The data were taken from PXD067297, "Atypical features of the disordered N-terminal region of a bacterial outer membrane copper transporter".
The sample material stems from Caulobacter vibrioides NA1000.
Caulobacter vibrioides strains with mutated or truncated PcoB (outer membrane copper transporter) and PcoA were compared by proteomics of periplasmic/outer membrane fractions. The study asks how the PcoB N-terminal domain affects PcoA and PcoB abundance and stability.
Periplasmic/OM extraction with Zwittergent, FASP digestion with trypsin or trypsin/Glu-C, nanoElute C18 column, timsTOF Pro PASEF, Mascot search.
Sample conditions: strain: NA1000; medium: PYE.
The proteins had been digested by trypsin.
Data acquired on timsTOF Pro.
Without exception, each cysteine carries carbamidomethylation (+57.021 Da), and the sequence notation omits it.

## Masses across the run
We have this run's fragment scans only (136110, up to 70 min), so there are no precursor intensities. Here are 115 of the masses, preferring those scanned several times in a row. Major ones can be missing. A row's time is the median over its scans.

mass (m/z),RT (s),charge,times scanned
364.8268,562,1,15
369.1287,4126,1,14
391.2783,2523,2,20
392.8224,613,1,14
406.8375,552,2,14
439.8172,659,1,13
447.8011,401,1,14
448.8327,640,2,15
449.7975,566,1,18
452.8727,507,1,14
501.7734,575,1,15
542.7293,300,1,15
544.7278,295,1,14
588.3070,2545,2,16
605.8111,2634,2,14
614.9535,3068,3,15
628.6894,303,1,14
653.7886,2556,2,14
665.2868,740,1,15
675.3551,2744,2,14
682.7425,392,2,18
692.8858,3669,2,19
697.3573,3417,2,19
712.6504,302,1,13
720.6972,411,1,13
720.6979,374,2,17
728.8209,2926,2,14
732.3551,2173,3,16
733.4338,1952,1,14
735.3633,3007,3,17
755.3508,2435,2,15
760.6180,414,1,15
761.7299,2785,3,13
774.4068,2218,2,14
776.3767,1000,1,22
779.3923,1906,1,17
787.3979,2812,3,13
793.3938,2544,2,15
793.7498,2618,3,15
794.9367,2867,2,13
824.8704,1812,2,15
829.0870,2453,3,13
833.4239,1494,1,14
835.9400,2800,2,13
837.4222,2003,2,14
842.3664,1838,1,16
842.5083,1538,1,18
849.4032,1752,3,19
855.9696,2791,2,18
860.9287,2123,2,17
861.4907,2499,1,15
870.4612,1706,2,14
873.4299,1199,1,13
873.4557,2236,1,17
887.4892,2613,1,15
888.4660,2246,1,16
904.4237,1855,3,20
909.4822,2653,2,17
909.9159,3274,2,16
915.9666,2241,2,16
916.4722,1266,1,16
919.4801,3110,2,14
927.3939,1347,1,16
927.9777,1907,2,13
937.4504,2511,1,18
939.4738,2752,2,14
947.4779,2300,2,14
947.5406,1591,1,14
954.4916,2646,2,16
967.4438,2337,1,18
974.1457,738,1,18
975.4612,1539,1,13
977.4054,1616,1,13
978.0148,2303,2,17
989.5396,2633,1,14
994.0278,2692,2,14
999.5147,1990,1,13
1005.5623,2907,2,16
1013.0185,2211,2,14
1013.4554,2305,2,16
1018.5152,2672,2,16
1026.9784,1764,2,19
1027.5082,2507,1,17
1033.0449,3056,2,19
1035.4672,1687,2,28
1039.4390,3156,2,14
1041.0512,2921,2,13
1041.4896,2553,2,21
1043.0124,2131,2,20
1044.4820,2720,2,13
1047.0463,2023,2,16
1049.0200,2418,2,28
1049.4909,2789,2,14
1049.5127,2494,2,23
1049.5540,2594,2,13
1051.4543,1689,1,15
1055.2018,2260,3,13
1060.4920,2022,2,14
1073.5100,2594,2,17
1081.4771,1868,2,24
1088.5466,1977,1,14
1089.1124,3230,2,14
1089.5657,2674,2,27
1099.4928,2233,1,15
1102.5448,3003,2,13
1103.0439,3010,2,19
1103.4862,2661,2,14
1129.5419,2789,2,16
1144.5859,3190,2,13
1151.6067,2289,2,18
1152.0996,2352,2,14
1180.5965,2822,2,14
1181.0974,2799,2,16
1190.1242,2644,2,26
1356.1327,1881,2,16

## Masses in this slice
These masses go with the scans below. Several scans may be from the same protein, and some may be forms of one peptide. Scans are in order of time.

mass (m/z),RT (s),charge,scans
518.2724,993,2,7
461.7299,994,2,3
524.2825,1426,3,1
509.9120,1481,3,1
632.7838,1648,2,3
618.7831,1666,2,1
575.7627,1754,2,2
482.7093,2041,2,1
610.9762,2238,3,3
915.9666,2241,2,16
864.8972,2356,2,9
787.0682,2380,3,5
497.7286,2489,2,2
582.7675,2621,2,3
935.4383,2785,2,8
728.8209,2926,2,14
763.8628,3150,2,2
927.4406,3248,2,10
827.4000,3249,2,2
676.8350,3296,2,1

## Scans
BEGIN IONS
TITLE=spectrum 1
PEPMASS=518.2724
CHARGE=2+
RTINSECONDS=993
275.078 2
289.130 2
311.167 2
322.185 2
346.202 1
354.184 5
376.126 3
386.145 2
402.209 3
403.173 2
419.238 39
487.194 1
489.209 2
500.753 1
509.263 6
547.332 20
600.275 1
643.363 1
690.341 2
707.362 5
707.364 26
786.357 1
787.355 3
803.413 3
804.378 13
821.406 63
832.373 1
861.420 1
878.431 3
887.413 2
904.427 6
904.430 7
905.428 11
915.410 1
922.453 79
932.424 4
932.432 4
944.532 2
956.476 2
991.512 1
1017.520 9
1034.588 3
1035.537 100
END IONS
Fragment assignments: 322.185 is y2 | 419.238 is y3 | 547.332 is y4 | 707.364 is y5 | 354.184 is y5(2+) | 821.406 is y6 | 922.453 is y7 | 489.209 is b4 | 861.420 is b7 | 402.209 is y3-NH3 | 690.341 is y5-NH3 | 804.378 is y6-NH3 | 904.430 is y7-H2O | 905.428 is y7-NH3 | 311.167 is b3-H2O | 600.275 is b5-NH3 | 509.263 is parent-H2O(2+) | 1035.537 is parent | 275.078 is NC internal | 289.130 is CK internal | 376.126 is TNC internal | 403.173 is NCK internal
Shortlist:
1) ITNCKPFR (prob. 99%)

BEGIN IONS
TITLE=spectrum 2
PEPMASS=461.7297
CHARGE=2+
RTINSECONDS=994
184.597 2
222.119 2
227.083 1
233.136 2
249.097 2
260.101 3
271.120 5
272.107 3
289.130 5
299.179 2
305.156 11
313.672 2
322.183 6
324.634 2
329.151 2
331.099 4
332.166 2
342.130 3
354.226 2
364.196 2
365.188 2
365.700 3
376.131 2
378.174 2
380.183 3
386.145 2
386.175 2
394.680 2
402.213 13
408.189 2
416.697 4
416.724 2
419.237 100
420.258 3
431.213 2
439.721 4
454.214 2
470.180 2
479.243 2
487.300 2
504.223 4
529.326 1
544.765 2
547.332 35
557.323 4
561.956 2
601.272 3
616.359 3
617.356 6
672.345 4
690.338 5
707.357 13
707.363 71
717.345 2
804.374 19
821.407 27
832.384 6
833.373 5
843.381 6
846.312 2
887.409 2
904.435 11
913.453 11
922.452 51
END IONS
Against scan 1, this peptide measures about 113.09 Da lighter. The peaks in common include scan 1's y2, y3, y4, y5 and y6. Moved by the same mass: scan 1's b4 to 376.131 (b3 here).
Fragment assignments: 322.183 is y2 | 419.237 is y3 | 547.332 is y4 | 707.363 is y5 | 821.407 is y6 | 376.131 is b3 | 504.223 is b4 | 601.272 is b5 | 305.156 is y2-NH3 | 402.213 is y3-NH3 | 690.338 is y5-NH3 | 804.374 is y6-NH3 | 922.452 is parent | 289.130 is CK internal
Shortlist:
1) TNCKPFR (prob. 99%)

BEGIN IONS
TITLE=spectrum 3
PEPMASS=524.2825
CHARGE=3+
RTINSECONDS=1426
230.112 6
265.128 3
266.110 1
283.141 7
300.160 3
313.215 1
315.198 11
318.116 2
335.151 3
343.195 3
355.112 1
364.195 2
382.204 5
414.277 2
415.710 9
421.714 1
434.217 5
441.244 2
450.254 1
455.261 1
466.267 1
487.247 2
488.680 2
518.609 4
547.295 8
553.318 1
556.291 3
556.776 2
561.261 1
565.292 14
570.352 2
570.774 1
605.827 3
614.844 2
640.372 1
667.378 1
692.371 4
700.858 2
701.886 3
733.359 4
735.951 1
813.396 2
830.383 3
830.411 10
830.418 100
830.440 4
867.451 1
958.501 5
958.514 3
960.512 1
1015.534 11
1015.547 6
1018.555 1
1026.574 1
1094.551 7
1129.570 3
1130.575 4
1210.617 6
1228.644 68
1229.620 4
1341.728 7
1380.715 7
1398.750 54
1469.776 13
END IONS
Fragment assignments: 335.151 is y2 | 434.217 is y3 | 547.295 is y4 | 733.359 is y6 | 830.418 is y7 | 415.710 is y7(2+) | 958.514 is y8 | 1015.534 is y9 | 1129.570 is y10 | 565.292 is y10(2+) | 1228.644 is y11 | 1341.728 is y12 | 1398.750 is y13 | 1469.776 is y14 | 230.112 is b3 | 343.195 is b4 | 813.396 is y7-NH3 | 556.291 is y10-H2O(2+) | 556.776 is y10-NH3(2+) | 1210.617 is y11-H2O | 605.827 is y11-H2O(2+) | 1380.715 is y13-H2O | 518.609 is parent-NH3(3+)
Shortlist:
1) TAGIVNGKPGEIVCR (prob. 99%)

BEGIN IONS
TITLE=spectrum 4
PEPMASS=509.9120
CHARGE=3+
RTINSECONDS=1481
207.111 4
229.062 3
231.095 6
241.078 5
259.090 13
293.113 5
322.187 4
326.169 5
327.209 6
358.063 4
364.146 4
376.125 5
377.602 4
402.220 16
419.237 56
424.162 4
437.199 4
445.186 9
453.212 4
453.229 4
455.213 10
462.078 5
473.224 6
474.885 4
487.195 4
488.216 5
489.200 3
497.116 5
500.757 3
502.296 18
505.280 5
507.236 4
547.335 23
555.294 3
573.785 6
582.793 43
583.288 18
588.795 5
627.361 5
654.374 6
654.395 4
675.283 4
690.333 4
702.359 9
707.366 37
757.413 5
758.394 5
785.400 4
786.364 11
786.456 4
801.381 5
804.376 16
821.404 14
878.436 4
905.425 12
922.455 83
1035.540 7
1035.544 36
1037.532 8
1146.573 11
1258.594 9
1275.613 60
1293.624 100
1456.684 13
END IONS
Relative to scan 1, the neutral mass is about 492.18 Da heavier. The peaks in common include that scan's y2, y3, y4, y5, y6 and y7.
Fragment assignments: 322.187 is y2 | 419.237 is y3 | 547.335 is y4 | 707.366 is y5 | 821.404 is y6 | 922.455 is y7 | 1035.540 is y8 | 582.793 is y9(2+) | 1293.624 is y10 | 1456.684 is y11 | 364.146 is b3 | 690.333 is y5-NH3 | 804.376 is y6-NH3 | 905.425 is y7-NH3 | 453.212 is y7-NH3(2+) | 1146.573 is y9-H2O | 573.785 is y9-H2O(2+) | 1275.613 is y10-H2O | 207.111 is a2 | 259.090 is EE internal | 293.113 is YE internal | 376.125 is TNC internal | 473.224 is EEIT internal
Shortlist:
1) AYEEITNCKPFR (prob. 99%)

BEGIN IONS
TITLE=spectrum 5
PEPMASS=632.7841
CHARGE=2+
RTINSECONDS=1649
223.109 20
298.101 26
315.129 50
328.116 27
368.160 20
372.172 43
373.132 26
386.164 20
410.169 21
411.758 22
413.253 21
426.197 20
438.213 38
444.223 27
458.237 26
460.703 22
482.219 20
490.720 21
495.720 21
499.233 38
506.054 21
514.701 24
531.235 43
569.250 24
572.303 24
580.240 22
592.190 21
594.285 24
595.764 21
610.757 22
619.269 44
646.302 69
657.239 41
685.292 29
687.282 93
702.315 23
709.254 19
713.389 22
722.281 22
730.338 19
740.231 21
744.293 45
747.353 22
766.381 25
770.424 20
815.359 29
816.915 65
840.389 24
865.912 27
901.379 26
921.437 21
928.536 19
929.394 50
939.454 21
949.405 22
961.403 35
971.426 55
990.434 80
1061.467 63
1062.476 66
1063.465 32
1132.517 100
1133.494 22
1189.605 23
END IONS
Fragment assignments: 619.269 is y6 | 961.403 is y10 | 458.237 is b5 | 646.302 is b7 | 747.353 is b8 | 990.434 is b10 | 1061.467 is b11 | 1132.517 is b12 | 373.132 is y4-NH3 | 315.129 is QDA internal | 386.164 is QDAA internal | 1062.476 is b11 13C
Shortlist:
1) VFGPGGMTQDAAN (prob. 99%)

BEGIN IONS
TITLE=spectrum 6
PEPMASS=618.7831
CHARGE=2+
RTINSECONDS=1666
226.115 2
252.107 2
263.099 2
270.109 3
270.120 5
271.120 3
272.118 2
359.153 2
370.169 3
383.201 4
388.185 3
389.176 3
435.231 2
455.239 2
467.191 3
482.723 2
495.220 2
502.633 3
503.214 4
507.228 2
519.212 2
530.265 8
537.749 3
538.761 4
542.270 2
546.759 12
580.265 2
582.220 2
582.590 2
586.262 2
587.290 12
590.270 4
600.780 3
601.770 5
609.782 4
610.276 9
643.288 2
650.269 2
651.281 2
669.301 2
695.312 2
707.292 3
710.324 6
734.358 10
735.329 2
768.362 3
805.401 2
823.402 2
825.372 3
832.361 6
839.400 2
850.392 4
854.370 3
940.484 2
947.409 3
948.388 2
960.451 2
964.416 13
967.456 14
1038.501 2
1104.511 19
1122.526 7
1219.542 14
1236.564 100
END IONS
Fragment assignments: 270.120 is y2 | 383.201 is y3 | 530.265 is y4 | 587.290 is y5 | 734.358 is y6 | 964.416 is y8 | 546.759 is y9(2+) | 590.270 is y10(2+) | 388.185 is b4 | 503.214 is b5 | 252.107 is b5(2+) | 650.269 is b6 | 707.292 is b7 | 854.370 is b8 | 967.456 is b9 | 1104.511 is b10 | 832.361 is y7-NH3 | 537.749 is y9-H2O(2+) | 370.169 is b4-H2O | 609.782 is parent-H2O(2+) | 610.276 is parent-NH3(2+) | 1236.564 is parent | 359.153 is KDD internal | 455.239 is GFIH internal | 467.191 is DFGF internal
Shortlist:
1) GSKDDFGFIHN (prob. 99%)

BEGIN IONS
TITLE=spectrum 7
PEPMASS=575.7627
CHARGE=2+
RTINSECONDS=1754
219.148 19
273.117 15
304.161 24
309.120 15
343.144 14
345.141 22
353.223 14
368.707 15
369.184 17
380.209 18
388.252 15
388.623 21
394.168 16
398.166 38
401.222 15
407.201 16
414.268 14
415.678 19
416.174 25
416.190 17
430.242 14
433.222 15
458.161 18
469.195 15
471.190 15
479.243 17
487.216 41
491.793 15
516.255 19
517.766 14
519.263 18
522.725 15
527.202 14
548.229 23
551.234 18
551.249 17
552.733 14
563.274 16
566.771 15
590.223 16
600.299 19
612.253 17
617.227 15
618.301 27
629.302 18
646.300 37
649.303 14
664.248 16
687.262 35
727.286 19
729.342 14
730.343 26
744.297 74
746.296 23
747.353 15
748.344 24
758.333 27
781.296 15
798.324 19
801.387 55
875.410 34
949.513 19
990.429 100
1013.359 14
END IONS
Compared with scan 5, this peptide measures about 114.04 Da lighter. The peaks in common include scan 5's b7, b8 and b10.
Fragment assignments: 304.161 is b3 | 401.222 is b4 | 646.300 is b7 | 747.353 is b8 | 875.410 is b9 | 990.429 is b10 | 487.216 is y5-H2O | 729.342 is b8-H2O | 219.148 is a2 | 343.144 is PGGM internal | 345.141 is TQD internal
Shortlist:
1) VFGPGGMTQDAA (prob. 98%)

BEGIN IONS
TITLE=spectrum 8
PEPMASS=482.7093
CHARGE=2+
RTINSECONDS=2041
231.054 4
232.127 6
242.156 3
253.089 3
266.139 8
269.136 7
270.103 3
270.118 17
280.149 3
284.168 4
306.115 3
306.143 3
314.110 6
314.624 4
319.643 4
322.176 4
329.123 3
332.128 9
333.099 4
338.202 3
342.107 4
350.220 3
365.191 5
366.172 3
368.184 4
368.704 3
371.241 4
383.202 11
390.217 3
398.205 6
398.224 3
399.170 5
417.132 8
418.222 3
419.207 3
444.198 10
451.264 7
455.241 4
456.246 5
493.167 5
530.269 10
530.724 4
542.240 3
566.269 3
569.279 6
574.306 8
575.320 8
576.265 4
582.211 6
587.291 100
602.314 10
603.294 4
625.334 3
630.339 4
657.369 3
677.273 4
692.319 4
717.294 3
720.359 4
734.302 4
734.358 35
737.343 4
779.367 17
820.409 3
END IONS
Compared with scan 6, this peptide measures about 272.15 Da lighter. Shared peaks include scan 6's y2, y3, y4, y5 and y6. Moved by the same mass: that scan's b8 to 582.211 (b5 here).
Fragment assignments: 270.118 is y2 | 383.202 is y3 | 530.269 is y4 | 587.291 is y5 | 734.358 is y6 | 582.211 is b5 | 253.089 is y2-NH3 | 365.191 is y3-H2O | 366.172 is y3-NH3 | 455.241 is GFIH internal
Shortlist:
1) DDFGFIHN (prob. 99%)

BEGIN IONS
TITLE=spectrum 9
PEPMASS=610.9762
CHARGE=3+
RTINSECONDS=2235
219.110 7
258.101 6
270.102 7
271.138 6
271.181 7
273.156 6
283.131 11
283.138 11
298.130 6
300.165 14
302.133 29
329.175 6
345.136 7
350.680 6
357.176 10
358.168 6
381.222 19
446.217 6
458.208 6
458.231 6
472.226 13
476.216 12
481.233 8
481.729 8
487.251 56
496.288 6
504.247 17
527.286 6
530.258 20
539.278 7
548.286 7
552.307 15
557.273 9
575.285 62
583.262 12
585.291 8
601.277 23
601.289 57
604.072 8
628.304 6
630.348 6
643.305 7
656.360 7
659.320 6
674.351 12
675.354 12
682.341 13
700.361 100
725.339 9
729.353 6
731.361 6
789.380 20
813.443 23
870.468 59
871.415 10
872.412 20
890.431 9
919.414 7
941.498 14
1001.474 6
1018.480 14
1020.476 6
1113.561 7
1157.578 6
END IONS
Fragment assignments: 302.133 is y3 | 487.251 is y5 | 601.289 is y6 | 700.361 is y7 | 350.680 is y7(2+) | 813.443 is y8 | 870.468 is y9 | 941.498 is y10 | 1157.578 is y12 | 219.110 is b2 | 476.216 is b5 | 575.285 is b6 | 674.351 is b7 | 789.380 is b8 | 890.431 is b9 | 1018.480 is b11 | 682.341 is y7-H2O | 458.208 is b5-H2O | 557.273 is b6-H2O | 872.412 is b9-H2O | 1113.561 is b12-H2O | 271.138 is VNG internal | 300.165 is NGK internal | 357.176 is ADAV internal
Shortlist:
1) FAADAVVDTAGIVNGKPGE (prob. 99%)

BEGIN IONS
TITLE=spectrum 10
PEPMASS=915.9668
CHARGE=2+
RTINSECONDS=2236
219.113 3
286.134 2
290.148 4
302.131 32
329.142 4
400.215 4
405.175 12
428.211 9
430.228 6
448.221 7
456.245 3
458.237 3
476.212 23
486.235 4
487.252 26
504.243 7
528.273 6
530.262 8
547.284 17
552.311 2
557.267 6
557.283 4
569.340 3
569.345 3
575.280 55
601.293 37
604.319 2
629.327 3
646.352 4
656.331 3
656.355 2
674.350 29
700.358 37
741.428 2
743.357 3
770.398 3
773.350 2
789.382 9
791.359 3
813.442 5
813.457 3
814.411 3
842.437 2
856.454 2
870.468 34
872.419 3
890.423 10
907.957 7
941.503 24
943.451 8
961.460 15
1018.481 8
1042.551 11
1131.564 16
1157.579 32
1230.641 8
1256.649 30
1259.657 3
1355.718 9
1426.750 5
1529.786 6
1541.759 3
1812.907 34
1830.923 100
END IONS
The same neutral mass as scan 9, at another charge and at about the same time. The peaks in common include scan 9's y3, y5, y6, y7, y8, y9, y10 and y12.
Fragment assignments: 302.131 is y3 | 430.228 is y4 | 487.252 is y5 | 601.293 is y6 | 700.358 is y7 | 813.442 is y8 | 870.468 is y9 | 941.503 is y10 | 1042.551 is y11 | 1157.579 is y12 | 1256.649 is y13 | 1355.718 is y14 | 1426.750 is y15 | 1541.759 is y16 | 219.113 is b2 | 290.148 is b3 | 405.175 is b4 | 476.212 is b5 | 575.280 is b6 | 674.350 is b7 | 789.382 is b8 | 890.423 is b9 | 961.460 is b10 | 1018.481 is b11 | 1131.564 is b12 | 1230.641 is b13 | 1529.786 is b16 | 842.437 is b18(2+) | 557.267 is b6-H2O | 656.331 is b7-H2O | 872.419 is b9-H2O | 943.451 is b10-H2O | 448.221 is a5 | 547.284 is a6 | 646.352 is a7 | 1830.923 is parent | 329.142 is AADA internal
Shortlist:
1) FAADAVVDTAGIVNGKPGE (prob. 99%)

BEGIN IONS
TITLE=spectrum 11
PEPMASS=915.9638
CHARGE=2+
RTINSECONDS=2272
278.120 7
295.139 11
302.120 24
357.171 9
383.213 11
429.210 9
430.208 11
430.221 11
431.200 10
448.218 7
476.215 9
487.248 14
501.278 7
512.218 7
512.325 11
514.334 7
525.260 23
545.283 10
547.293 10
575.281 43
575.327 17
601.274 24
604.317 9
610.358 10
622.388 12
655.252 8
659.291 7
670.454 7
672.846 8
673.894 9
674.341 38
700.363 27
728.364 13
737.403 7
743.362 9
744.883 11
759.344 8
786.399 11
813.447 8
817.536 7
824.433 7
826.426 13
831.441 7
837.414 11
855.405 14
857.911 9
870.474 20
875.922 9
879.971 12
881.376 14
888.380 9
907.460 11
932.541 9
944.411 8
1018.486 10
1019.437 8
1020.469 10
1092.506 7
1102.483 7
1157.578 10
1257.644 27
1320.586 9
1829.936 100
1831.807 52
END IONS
Same precursor as scan 10. The peaks in common include scan 10's b6, b7, b11, y5, y7, y8, y9 and y12.
Fragment assignments: 487.248 is y5 | 700.363 is y7 | 813.447 is y8 | 870.474 is y9 | 1157.578 is y12 | 476.215 is b5 | 575.281 is b6 | 674.341 is b7 | 1018.486 is b11 | 448.218 is a5 | 907.460 is parent-NH3(2+)
Shortlist:
1) FAADAVVDTAGIVNGKPGE (prob. 90%)

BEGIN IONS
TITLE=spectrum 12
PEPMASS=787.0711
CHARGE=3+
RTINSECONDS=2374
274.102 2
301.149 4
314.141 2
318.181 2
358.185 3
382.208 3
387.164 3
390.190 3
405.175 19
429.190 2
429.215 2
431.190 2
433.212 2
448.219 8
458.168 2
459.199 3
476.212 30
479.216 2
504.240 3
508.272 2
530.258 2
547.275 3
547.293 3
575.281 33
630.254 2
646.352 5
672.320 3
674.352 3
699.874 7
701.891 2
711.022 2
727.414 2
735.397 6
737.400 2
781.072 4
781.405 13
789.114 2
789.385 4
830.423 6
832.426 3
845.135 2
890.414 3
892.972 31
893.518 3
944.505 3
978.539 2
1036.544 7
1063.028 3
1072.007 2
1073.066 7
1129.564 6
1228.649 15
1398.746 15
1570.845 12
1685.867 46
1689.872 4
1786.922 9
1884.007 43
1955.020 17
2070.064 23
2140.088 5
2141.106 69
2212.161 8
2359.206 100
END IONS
Compared with scan 10, the neutral mass is about 528.27 Da heavier. Recurring here: scan 10's b4, b5, b6, b7, b8 and b9. Moved by the same mass: scan 10's y3 to 830.423 (y7 here), y6 to 1129.564 (y10 here), y7 to 1228.649 (y11 here), y9 to 1398.746 (y13 here), y11 to 1570.845 (y15 here).
Fragment assignments: 547.293 is y4 | 830.423 is y7 | 508.272 is y9(2+) | 1129.564 is y10 | 1228.649 is y11 | 1398.746 is y13 | 699.874 is y13(2+) | 735.397 is y14(2+) | 1570.845 is y15 | 1685.867 is y16 | 892.972 is y17(2+) | 1884.007 is y18 | 1955.020 is y19 | 2070.064 is y20 | 2141.106 is y21 | 2212.161 is y22 | 405.175 is b4 | 476.212 is b5 | 575.281 is b6 | 674.352 is b7 | 789.385 is b8 | 890.414 is b9 | 358.185 is y6-H2O(2+) | 387.164 is b4-H2O | 448.219 is a5 | 646.352 is a7 | 781.072 is parent-H2O(3+) | 781.405 is parent-NH3(3+) | 2359.206 is parent
Shortlist:
1) FAADAVVDTAGIVNGKPGEIVCR (prob. 99%)

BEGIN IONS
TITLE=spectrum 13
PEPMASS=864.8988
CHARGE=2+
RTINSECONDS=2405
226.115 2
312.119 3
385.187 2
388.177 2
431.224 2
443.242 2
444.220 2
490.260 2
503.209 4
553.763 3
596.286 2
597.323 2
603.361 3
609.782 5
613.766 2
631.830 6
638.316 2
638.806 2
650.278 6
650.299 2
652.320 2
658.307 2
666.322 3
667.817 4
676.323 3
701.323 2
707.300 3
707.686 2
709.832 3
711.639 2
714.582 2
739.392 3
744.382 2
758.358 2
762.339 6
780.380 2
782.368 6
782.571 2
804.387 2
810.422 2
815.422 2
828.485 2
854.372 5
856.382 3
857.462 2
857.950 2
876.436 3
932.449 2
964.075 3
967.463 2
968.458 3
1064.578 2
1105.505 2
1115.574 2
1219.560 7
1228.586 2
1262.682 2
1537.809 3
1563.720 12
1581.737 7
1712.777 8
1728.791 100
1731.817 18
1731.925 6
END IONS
Against scan 6, the neutral mass is about 492.23 Da heavier. The peaks in common include scan 6's b4, b5, b6, b7, b8 and b9. Moved by the same mass: scan 6's y2 to 762.339 (y6 here).
Fragment assignments: 762.339 is y6 | 388.177 is b4 | 503.209 is b5 | 650.278 is b6 | 707.300 is b7 | 854.372 is b8 | 967.463 is b9 | 609.782 is b11(2+) | 666.322 is b12(2+) | 709.832 is b13(2+) | 1581.737 is b14 | 701.323 is b13-NH3(2+) | 1563.720 is b14-H2O | 782.368 is b14-H2O(2+) | 856.382 is parent-NH3(2+) | 1728.791 is parent
Shortlist:
1) GSKDDFGFIHNLSYE (prob. 99%)

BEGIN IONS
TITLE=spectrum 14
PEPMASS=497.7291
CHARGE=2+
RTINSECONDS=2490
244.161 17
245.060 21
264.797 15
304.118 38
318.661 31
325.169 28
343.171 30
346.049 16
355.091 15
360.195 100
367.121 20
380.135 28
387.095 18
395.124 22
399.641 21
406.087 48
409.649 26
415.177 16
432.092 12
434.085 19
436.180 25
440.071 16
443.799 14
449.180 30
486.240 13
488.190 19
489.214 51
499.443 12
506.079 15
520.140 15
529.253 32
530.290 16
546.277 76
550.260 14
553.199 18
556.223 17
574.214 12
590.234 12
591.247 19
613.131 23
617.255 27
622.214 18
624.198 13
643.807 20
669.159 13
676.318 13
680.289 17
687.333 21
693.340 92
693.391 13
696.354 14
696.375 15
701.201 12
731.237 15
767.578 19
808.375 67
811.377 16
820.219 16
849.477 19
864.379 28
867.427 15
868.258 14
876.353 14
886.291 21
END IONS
Fragment assignments: 360.195 is y4 | 546.277 is y5 | 693.340 is y6 | 808.375 is y7 | 449.180 is b3 | 343.171 is y4-NH3 | 529.253 is y5-NH3 | 676.318 is y6-NH3 | 617.255 is b4-H2O | 489.214 is parent-NH3(2+)
Shortlist:
1) WDFWGAGR (prob. 98%)

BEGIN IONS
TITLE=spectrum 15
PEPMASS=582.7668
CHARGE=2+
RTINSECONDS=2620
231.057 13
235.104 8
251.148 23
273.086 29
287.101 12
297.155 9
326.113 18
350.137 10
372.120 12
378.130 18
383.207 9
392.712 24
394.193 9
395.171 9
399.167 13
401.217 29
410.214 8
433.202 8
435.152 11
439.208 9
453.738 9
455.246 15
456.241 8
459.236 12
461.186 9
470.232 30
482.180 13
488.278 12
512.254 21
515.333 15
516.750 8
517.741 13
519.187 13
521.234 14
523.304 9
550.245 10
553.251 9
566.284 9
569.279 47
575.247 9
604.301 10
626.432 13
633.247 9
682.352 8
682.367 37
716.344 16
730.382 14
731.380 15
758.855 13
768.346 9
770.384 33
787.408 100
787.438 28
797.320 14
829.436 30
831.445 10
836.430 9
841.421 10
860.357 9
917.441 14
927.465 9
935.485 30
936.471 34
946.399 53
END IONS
Relative to scan 8, this peptide measures about 200.12 Da heavier. Shifted by that mass: that scan's y2 to 470.232 (y4 here), y4 to 730.382 (y6 here), y5 to 787.408 (y7 here).
Fragment assignments: 470.232 is y4 | 730.382 is y6 | 787.408 is y7 | 231.057 is b2 | 378.130 is b3 | 435.152 is b4 | 946.399 is b8 | 566.284 is y5-NH3 | 770.384 is y7-NH3 | 917.441 is y8-NH3 | 459.236 is y8-NH3(2+) | 516.750 is y9-NH3(2+) | 521.234 is b9-H2O(2+) | 350.137 is a3
Shortlist:
1) DDFGFIHNLS (prob. 98%)

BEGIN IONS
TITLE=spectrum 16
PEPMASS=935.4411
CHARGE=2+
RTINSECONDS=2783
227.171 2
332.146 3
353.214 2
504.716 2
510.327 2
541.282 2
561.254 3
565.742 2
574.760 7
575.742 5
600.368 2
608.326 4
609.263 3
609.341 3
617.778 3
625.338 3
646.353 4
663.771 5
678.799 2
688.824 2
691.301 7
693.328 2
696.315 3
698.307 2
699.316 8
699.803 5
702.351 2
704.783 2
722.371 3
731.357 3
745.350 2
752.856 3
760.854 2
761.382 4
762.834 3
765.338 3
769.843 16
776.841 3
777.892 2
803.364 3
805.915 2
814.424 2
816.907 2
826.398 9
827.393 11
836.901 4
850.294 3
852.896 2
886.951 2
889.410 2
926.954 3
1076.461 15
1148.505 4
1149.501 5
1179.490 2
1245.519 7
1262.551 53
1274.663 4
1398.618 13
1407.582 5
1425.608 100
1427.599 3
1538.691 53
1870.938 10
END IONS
Fragment assignments: no ion series assigned
Shortlist: not identified

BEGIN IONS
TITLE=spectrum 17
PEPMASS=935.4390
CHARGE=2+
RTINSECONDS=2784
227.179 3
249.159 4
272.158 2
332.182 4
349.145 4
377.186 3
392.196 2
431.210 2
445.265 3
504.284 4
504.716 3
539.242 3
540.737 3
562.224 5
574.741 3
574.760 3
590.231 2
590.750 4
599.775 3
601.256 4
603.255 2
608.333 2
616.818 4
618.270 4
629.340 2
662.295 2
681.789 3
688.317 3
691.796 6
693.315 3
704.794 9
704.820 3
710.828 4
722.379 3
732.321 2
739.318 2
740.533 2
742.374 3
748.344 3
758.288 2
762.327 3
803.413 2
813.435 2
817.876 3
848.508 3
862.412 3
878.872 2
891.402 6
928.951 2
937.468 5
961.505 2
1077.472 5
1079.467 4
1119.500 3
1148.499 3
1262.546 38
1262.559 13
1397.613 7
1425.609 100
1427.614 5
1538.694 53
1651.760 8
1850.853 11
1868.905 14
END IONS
Fragment assignments: 332.182 is y3 | 445.265 is y4 | 608.333 is y5 | 722.379 is y6 | 662.295 is b7 | 891.402 is b9 | 1077.472 is b11 | 1148.499 is b12 | 1262.546 is b13 | 1425.609 is b14 | 1538.694 is b15 | 1651.760 is b16 | 1397.613 is a14 | 504.284 is NYLL internal
Shortlist:
1) VFGPGGM[+15.9949]TQDAANYLLAE (prob. 90%)

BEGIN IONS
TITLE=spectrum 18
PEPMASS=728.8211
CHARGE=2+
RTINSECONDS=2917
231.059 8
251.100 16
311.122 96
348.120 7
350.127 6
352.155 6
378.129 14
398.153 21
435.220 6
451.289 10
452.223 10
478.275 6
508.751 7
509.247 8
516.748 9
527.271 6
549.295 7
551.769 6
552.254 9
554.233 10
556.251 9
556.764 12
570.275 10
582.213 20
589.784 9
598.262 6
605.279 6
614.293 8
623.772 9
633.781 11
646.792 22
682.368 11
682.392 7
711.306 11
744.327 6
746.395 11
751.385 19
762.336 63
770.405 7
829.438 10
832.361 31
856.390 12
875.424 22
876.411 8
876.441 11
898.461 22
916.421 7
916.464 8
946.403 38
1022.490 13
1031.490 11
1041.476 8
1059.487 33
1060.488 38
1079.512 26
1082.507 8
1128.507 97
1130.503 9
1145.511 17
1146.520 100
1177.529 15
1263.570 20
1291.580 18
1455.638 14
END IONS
Relative to scan 13, this peptide measures about 272.16 Da lighter. Shared peaks include scan 13's y6. Moved by the same mass: scan 13's b5 to 231.059 (b2 here), b6 to 378.129 (b3 here), b8 to 582.213 (b5 here).
Fragment assignments: 311.122 is y2 | 398.153 is y3 | 762.336 is y6 | 875.424 is y7 | 1022.490 is y8 | 1079.512 is y9 | 231.059 is b2 | 378.129 is b3 | 582.213 is b5 | 832.361 is b7 | 946.403 is b8 | 1059.487 is b9 | 1146.520 is b10 | 744.327 is y6-H2O | 605.279 is y10-NH3(2+) | 1041.476 is b9-H2O | 1128.507 is b10-H2O | 1291.580 is b11-H2O | 1031.490 is a9 | 251.100 is SY internal | 452.223 is HNLS internal | 478.275 is IHNL internal | 1060.488 is b9 13C
Shortlist:
1) DDFGFIHNLSYE (prob. 99%)

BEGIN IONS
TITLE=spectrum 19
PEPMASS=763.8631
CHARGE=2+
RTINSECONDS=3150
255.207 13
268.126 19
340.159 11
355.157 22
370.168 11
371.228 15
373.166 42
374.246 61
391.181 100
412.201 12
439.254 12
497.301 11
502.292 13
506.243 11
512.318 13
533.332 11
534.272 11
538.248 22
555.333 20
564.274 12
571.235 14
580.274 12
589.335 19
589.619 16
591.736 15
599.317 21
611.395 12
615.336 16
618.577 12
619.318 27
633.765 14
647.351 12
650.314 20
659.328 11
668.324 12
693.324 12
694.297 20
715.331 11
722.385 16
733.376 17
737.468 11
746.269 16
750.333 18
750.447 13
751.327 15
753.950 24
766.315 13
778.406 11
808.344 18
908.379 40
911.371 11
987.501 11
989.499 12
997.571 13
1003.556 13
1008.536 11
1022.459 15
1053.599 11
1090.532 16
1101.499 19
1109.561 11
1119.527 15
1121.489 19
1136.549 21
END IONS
Fragment assignments: 391.181 is y4 | 538.248 is y5 | 750.333 is y7 | 1022.459 is y10 | 374.246 is b3 | 619.318 is b5 | 1136.549 is b10 | 373.166 is y4-H2O | 1119.527 is b10-NH3 | 506.243 is LFMN internal
Shortlist:
1) ILFMNTGPDFPTSS (prob. 75%)

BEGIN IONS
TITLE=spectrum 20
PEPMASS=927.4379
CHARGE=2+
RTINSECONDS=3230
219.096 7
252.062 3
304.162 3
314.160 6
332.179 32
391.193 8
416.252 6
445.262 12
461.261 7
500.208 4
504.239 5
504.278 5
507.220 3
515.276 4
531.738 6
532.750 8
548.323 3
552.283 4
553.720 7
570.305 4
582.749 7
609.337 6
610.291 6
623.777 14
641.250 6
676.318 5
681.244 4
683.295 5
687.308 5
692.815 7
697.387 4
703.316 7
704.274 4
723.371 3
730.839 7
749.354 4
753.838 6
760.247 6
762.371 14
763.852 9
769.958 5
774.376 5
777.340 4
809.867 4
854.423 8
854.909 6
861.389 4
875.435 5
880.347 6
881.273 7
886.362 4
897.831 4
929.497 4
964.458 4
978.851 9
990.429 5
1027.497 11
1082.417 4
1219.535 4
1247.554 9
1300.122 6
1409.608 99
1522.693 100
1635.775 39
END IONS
Against scan 17, the neutral mass is about 16.00 Da lighter. The peaks in common include scan 17's y3 and y4. Moved by the same mass: scan 17's b14 to 1409.608, b15 to 1522.693, b16 to 1635.775.
Fragment assignments: 219.096 is y2 | 332.179 is y3 | 445.262 is y4 | 304.162 is b3 | 990.429 is b10 | 1409.608 is b14 | 1522.693 is b15 | 1635.775 is b16 | 391.193 is NYL internal | 504.278 is NYLL internal
Shortlist:
1) VFGPGGMTQDAANYLLAE (prob. 75%)

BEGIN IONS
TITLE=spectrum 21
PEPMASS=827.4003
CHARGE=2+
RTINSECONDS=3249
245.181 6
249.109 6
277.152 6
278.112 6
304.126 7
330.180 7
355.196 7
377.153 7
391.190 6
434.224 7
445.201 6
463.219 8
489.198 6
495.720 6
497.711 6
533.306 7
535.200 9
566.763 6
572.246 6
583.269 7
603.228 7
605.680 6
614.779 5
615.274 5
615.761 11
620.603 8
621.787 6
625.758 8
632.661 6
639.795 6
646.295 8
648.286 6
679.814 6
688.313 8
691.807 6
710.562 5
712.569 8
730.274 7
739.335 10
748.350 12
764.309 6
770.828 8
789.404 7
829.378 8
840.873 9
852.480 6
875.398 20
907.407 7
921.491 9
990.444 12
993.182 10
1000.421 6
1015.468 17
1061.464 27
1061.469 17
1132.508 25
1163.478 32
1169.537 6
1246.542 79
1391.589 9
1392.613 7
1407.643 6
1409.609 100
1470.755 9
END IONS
Relative to scan 5, the neutral mass is about 389.23 Da heavier. The peaks in common include scan 5's b7, b10, b11 and b12.
Fragment assignments: 245.181 is y2 | 1407.643 is y14 | 646.295 is b7 | 875.398 is b9 | 990.444 is b10 | 1061.469 is b11 | 1132.508 is b12 | 1246.542 is b13 | 1409.609 is b14 | 1391.589 is b14-H2O | 277.152 is YL internal | 278.112 is NY internal | 572.246 is PGGMTQ internal
Shortlist:
1) VFGPGGMTQDAANYLL (prob. 99%)

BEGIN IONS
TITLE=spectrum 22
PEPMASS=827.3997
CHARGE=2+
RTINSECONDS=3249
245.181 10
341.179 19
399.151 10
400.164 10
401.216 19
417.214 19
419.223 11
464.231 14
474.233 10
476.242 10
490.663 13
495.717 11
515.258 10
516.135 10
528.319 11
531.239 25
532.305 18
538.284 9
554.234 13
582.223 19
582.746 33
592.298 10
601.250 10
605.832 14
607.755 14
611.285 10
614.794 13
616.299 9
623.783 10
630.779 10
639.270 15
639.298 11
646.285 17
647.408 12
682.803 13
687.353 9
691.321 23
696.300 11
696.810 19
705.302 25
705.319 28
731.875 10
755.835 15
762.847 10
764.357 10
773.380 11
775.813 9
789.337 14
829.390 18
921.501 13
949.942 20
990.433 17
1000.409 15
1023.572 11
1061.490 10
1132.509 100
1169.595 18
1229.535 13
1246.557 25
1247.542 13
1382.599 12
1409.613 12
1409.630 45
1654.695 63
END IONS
The same precursor as scan 21 and at about the same time. Recurring here: that scan's b10, b11, b12, b13, b14 and y2.
Fragment assignments: 245.181 is y2 | 401.216 is b4 | 515.258 is b6 | 990.433 is b10 | 1061.490 is b11 | 1132.509 is b12 | 1246.557 is b13 | 1409.613 is b14 | 1229.535 is b13-NH3
Shortlist:
1) VFGPGGMTQDAANYLL (prob. 90%)

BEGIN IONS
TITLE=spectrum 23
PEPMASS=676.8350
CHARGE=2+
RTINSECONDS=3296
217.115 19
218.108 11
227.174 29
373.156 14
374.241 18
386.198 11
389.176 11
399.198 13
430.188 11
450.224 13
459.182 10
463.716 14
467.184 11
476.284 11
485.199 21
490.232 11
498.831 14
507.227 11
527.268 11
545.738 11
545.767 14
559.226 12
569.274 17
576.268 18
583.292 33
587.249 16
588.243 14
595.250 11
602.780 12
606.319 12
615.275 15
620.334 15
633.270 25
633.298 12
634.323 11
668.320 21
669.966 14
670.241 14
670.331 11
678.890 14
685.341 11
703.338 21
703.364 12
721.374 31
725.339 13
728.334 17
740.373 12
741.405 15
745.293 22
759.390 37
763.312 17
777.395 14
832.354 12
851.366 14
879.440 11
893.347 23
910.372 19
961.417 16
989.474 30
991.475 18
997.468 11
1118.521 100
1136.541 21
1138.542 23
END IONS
Fragment assignments: 217.115 is y2 | 576.268 is y5 | 633.298 is y6 | 227.174 is b2 | 374.241 is b3 | 777.395 is b7 | 989.474 is b9 | 1136.541 is b10 | 615.275 is y6-H2O | 961.417 is y9-H2O | 703.338 is b6-NH3 | 759.390 is b7-H2O | 1118.521 is b10-H2O | 668.320 is parent-NH3(2+)
Shortlist:
1) ILFMNTGPDFPT (prob. 98%)

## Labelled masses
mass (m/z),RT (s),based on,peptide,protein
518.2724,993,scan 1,ITNCKPFR,chvT
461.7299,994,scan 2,TNCKPFR,chvT
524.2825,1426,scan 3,TAGIVNGKPGEIVCR,chvT
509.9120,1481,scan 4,AYEEITNCKPFR,chvT
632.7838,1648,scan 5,VFGPGGMTQDAAN,chvT
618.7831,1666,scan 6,GSKDDFGFIHN,chvT
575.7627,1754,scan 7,VFGPGGMTQDAA,chvT
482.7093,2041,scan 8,DDFGFIHN,chvT
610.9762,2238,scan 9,FAADAVVDTAGIVNGKPGE,chvT
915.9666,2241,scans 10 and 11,FAADAVVDTAGIVNGKPGE,chvT
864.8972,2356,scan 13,GSKDDFGFIHNLSYE,chvT
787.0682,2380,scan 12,FAADAVVDTAGIVNGKPGEIVCR,chvT
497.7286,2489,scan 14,WDFWGAGR,chvT
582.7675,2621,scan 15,DDFGFIHNLS,chvT
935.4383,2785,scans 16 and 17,VFGPGGM[+15.9949]TQDAANYLLAE,chvT
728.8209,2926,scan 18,DDFGFIHNLSYE,chvT
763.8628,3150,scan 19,ILFMNTGPDFPTSS (uncertain),"chvT, if the peptide is right"
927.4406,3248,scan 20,VFGPGGMTQDAANYLLAE (uncertain),"chvT, if the peptide is right"
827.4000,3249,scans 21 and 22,VFGPGGMTQDAANYLL,chvT
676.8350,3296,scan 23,ILFMNTGPDFPT,chvT

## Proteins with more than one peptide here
- Scans 1, 2, 3, 4, 5, 6, 7, 8, 9, 10, 11, 12, 13, 14, 15, 17, 18, 21, 22 and 23: 17 peptides of TonB-dependent outer membrane receptor ChvT (chvT, A0A0H3CCA6). These scans cover residues 500-514, 538-560, 592-621, 642-649 and 676-687 of its 1093 residues. Scans 19 and 20 may belong here too.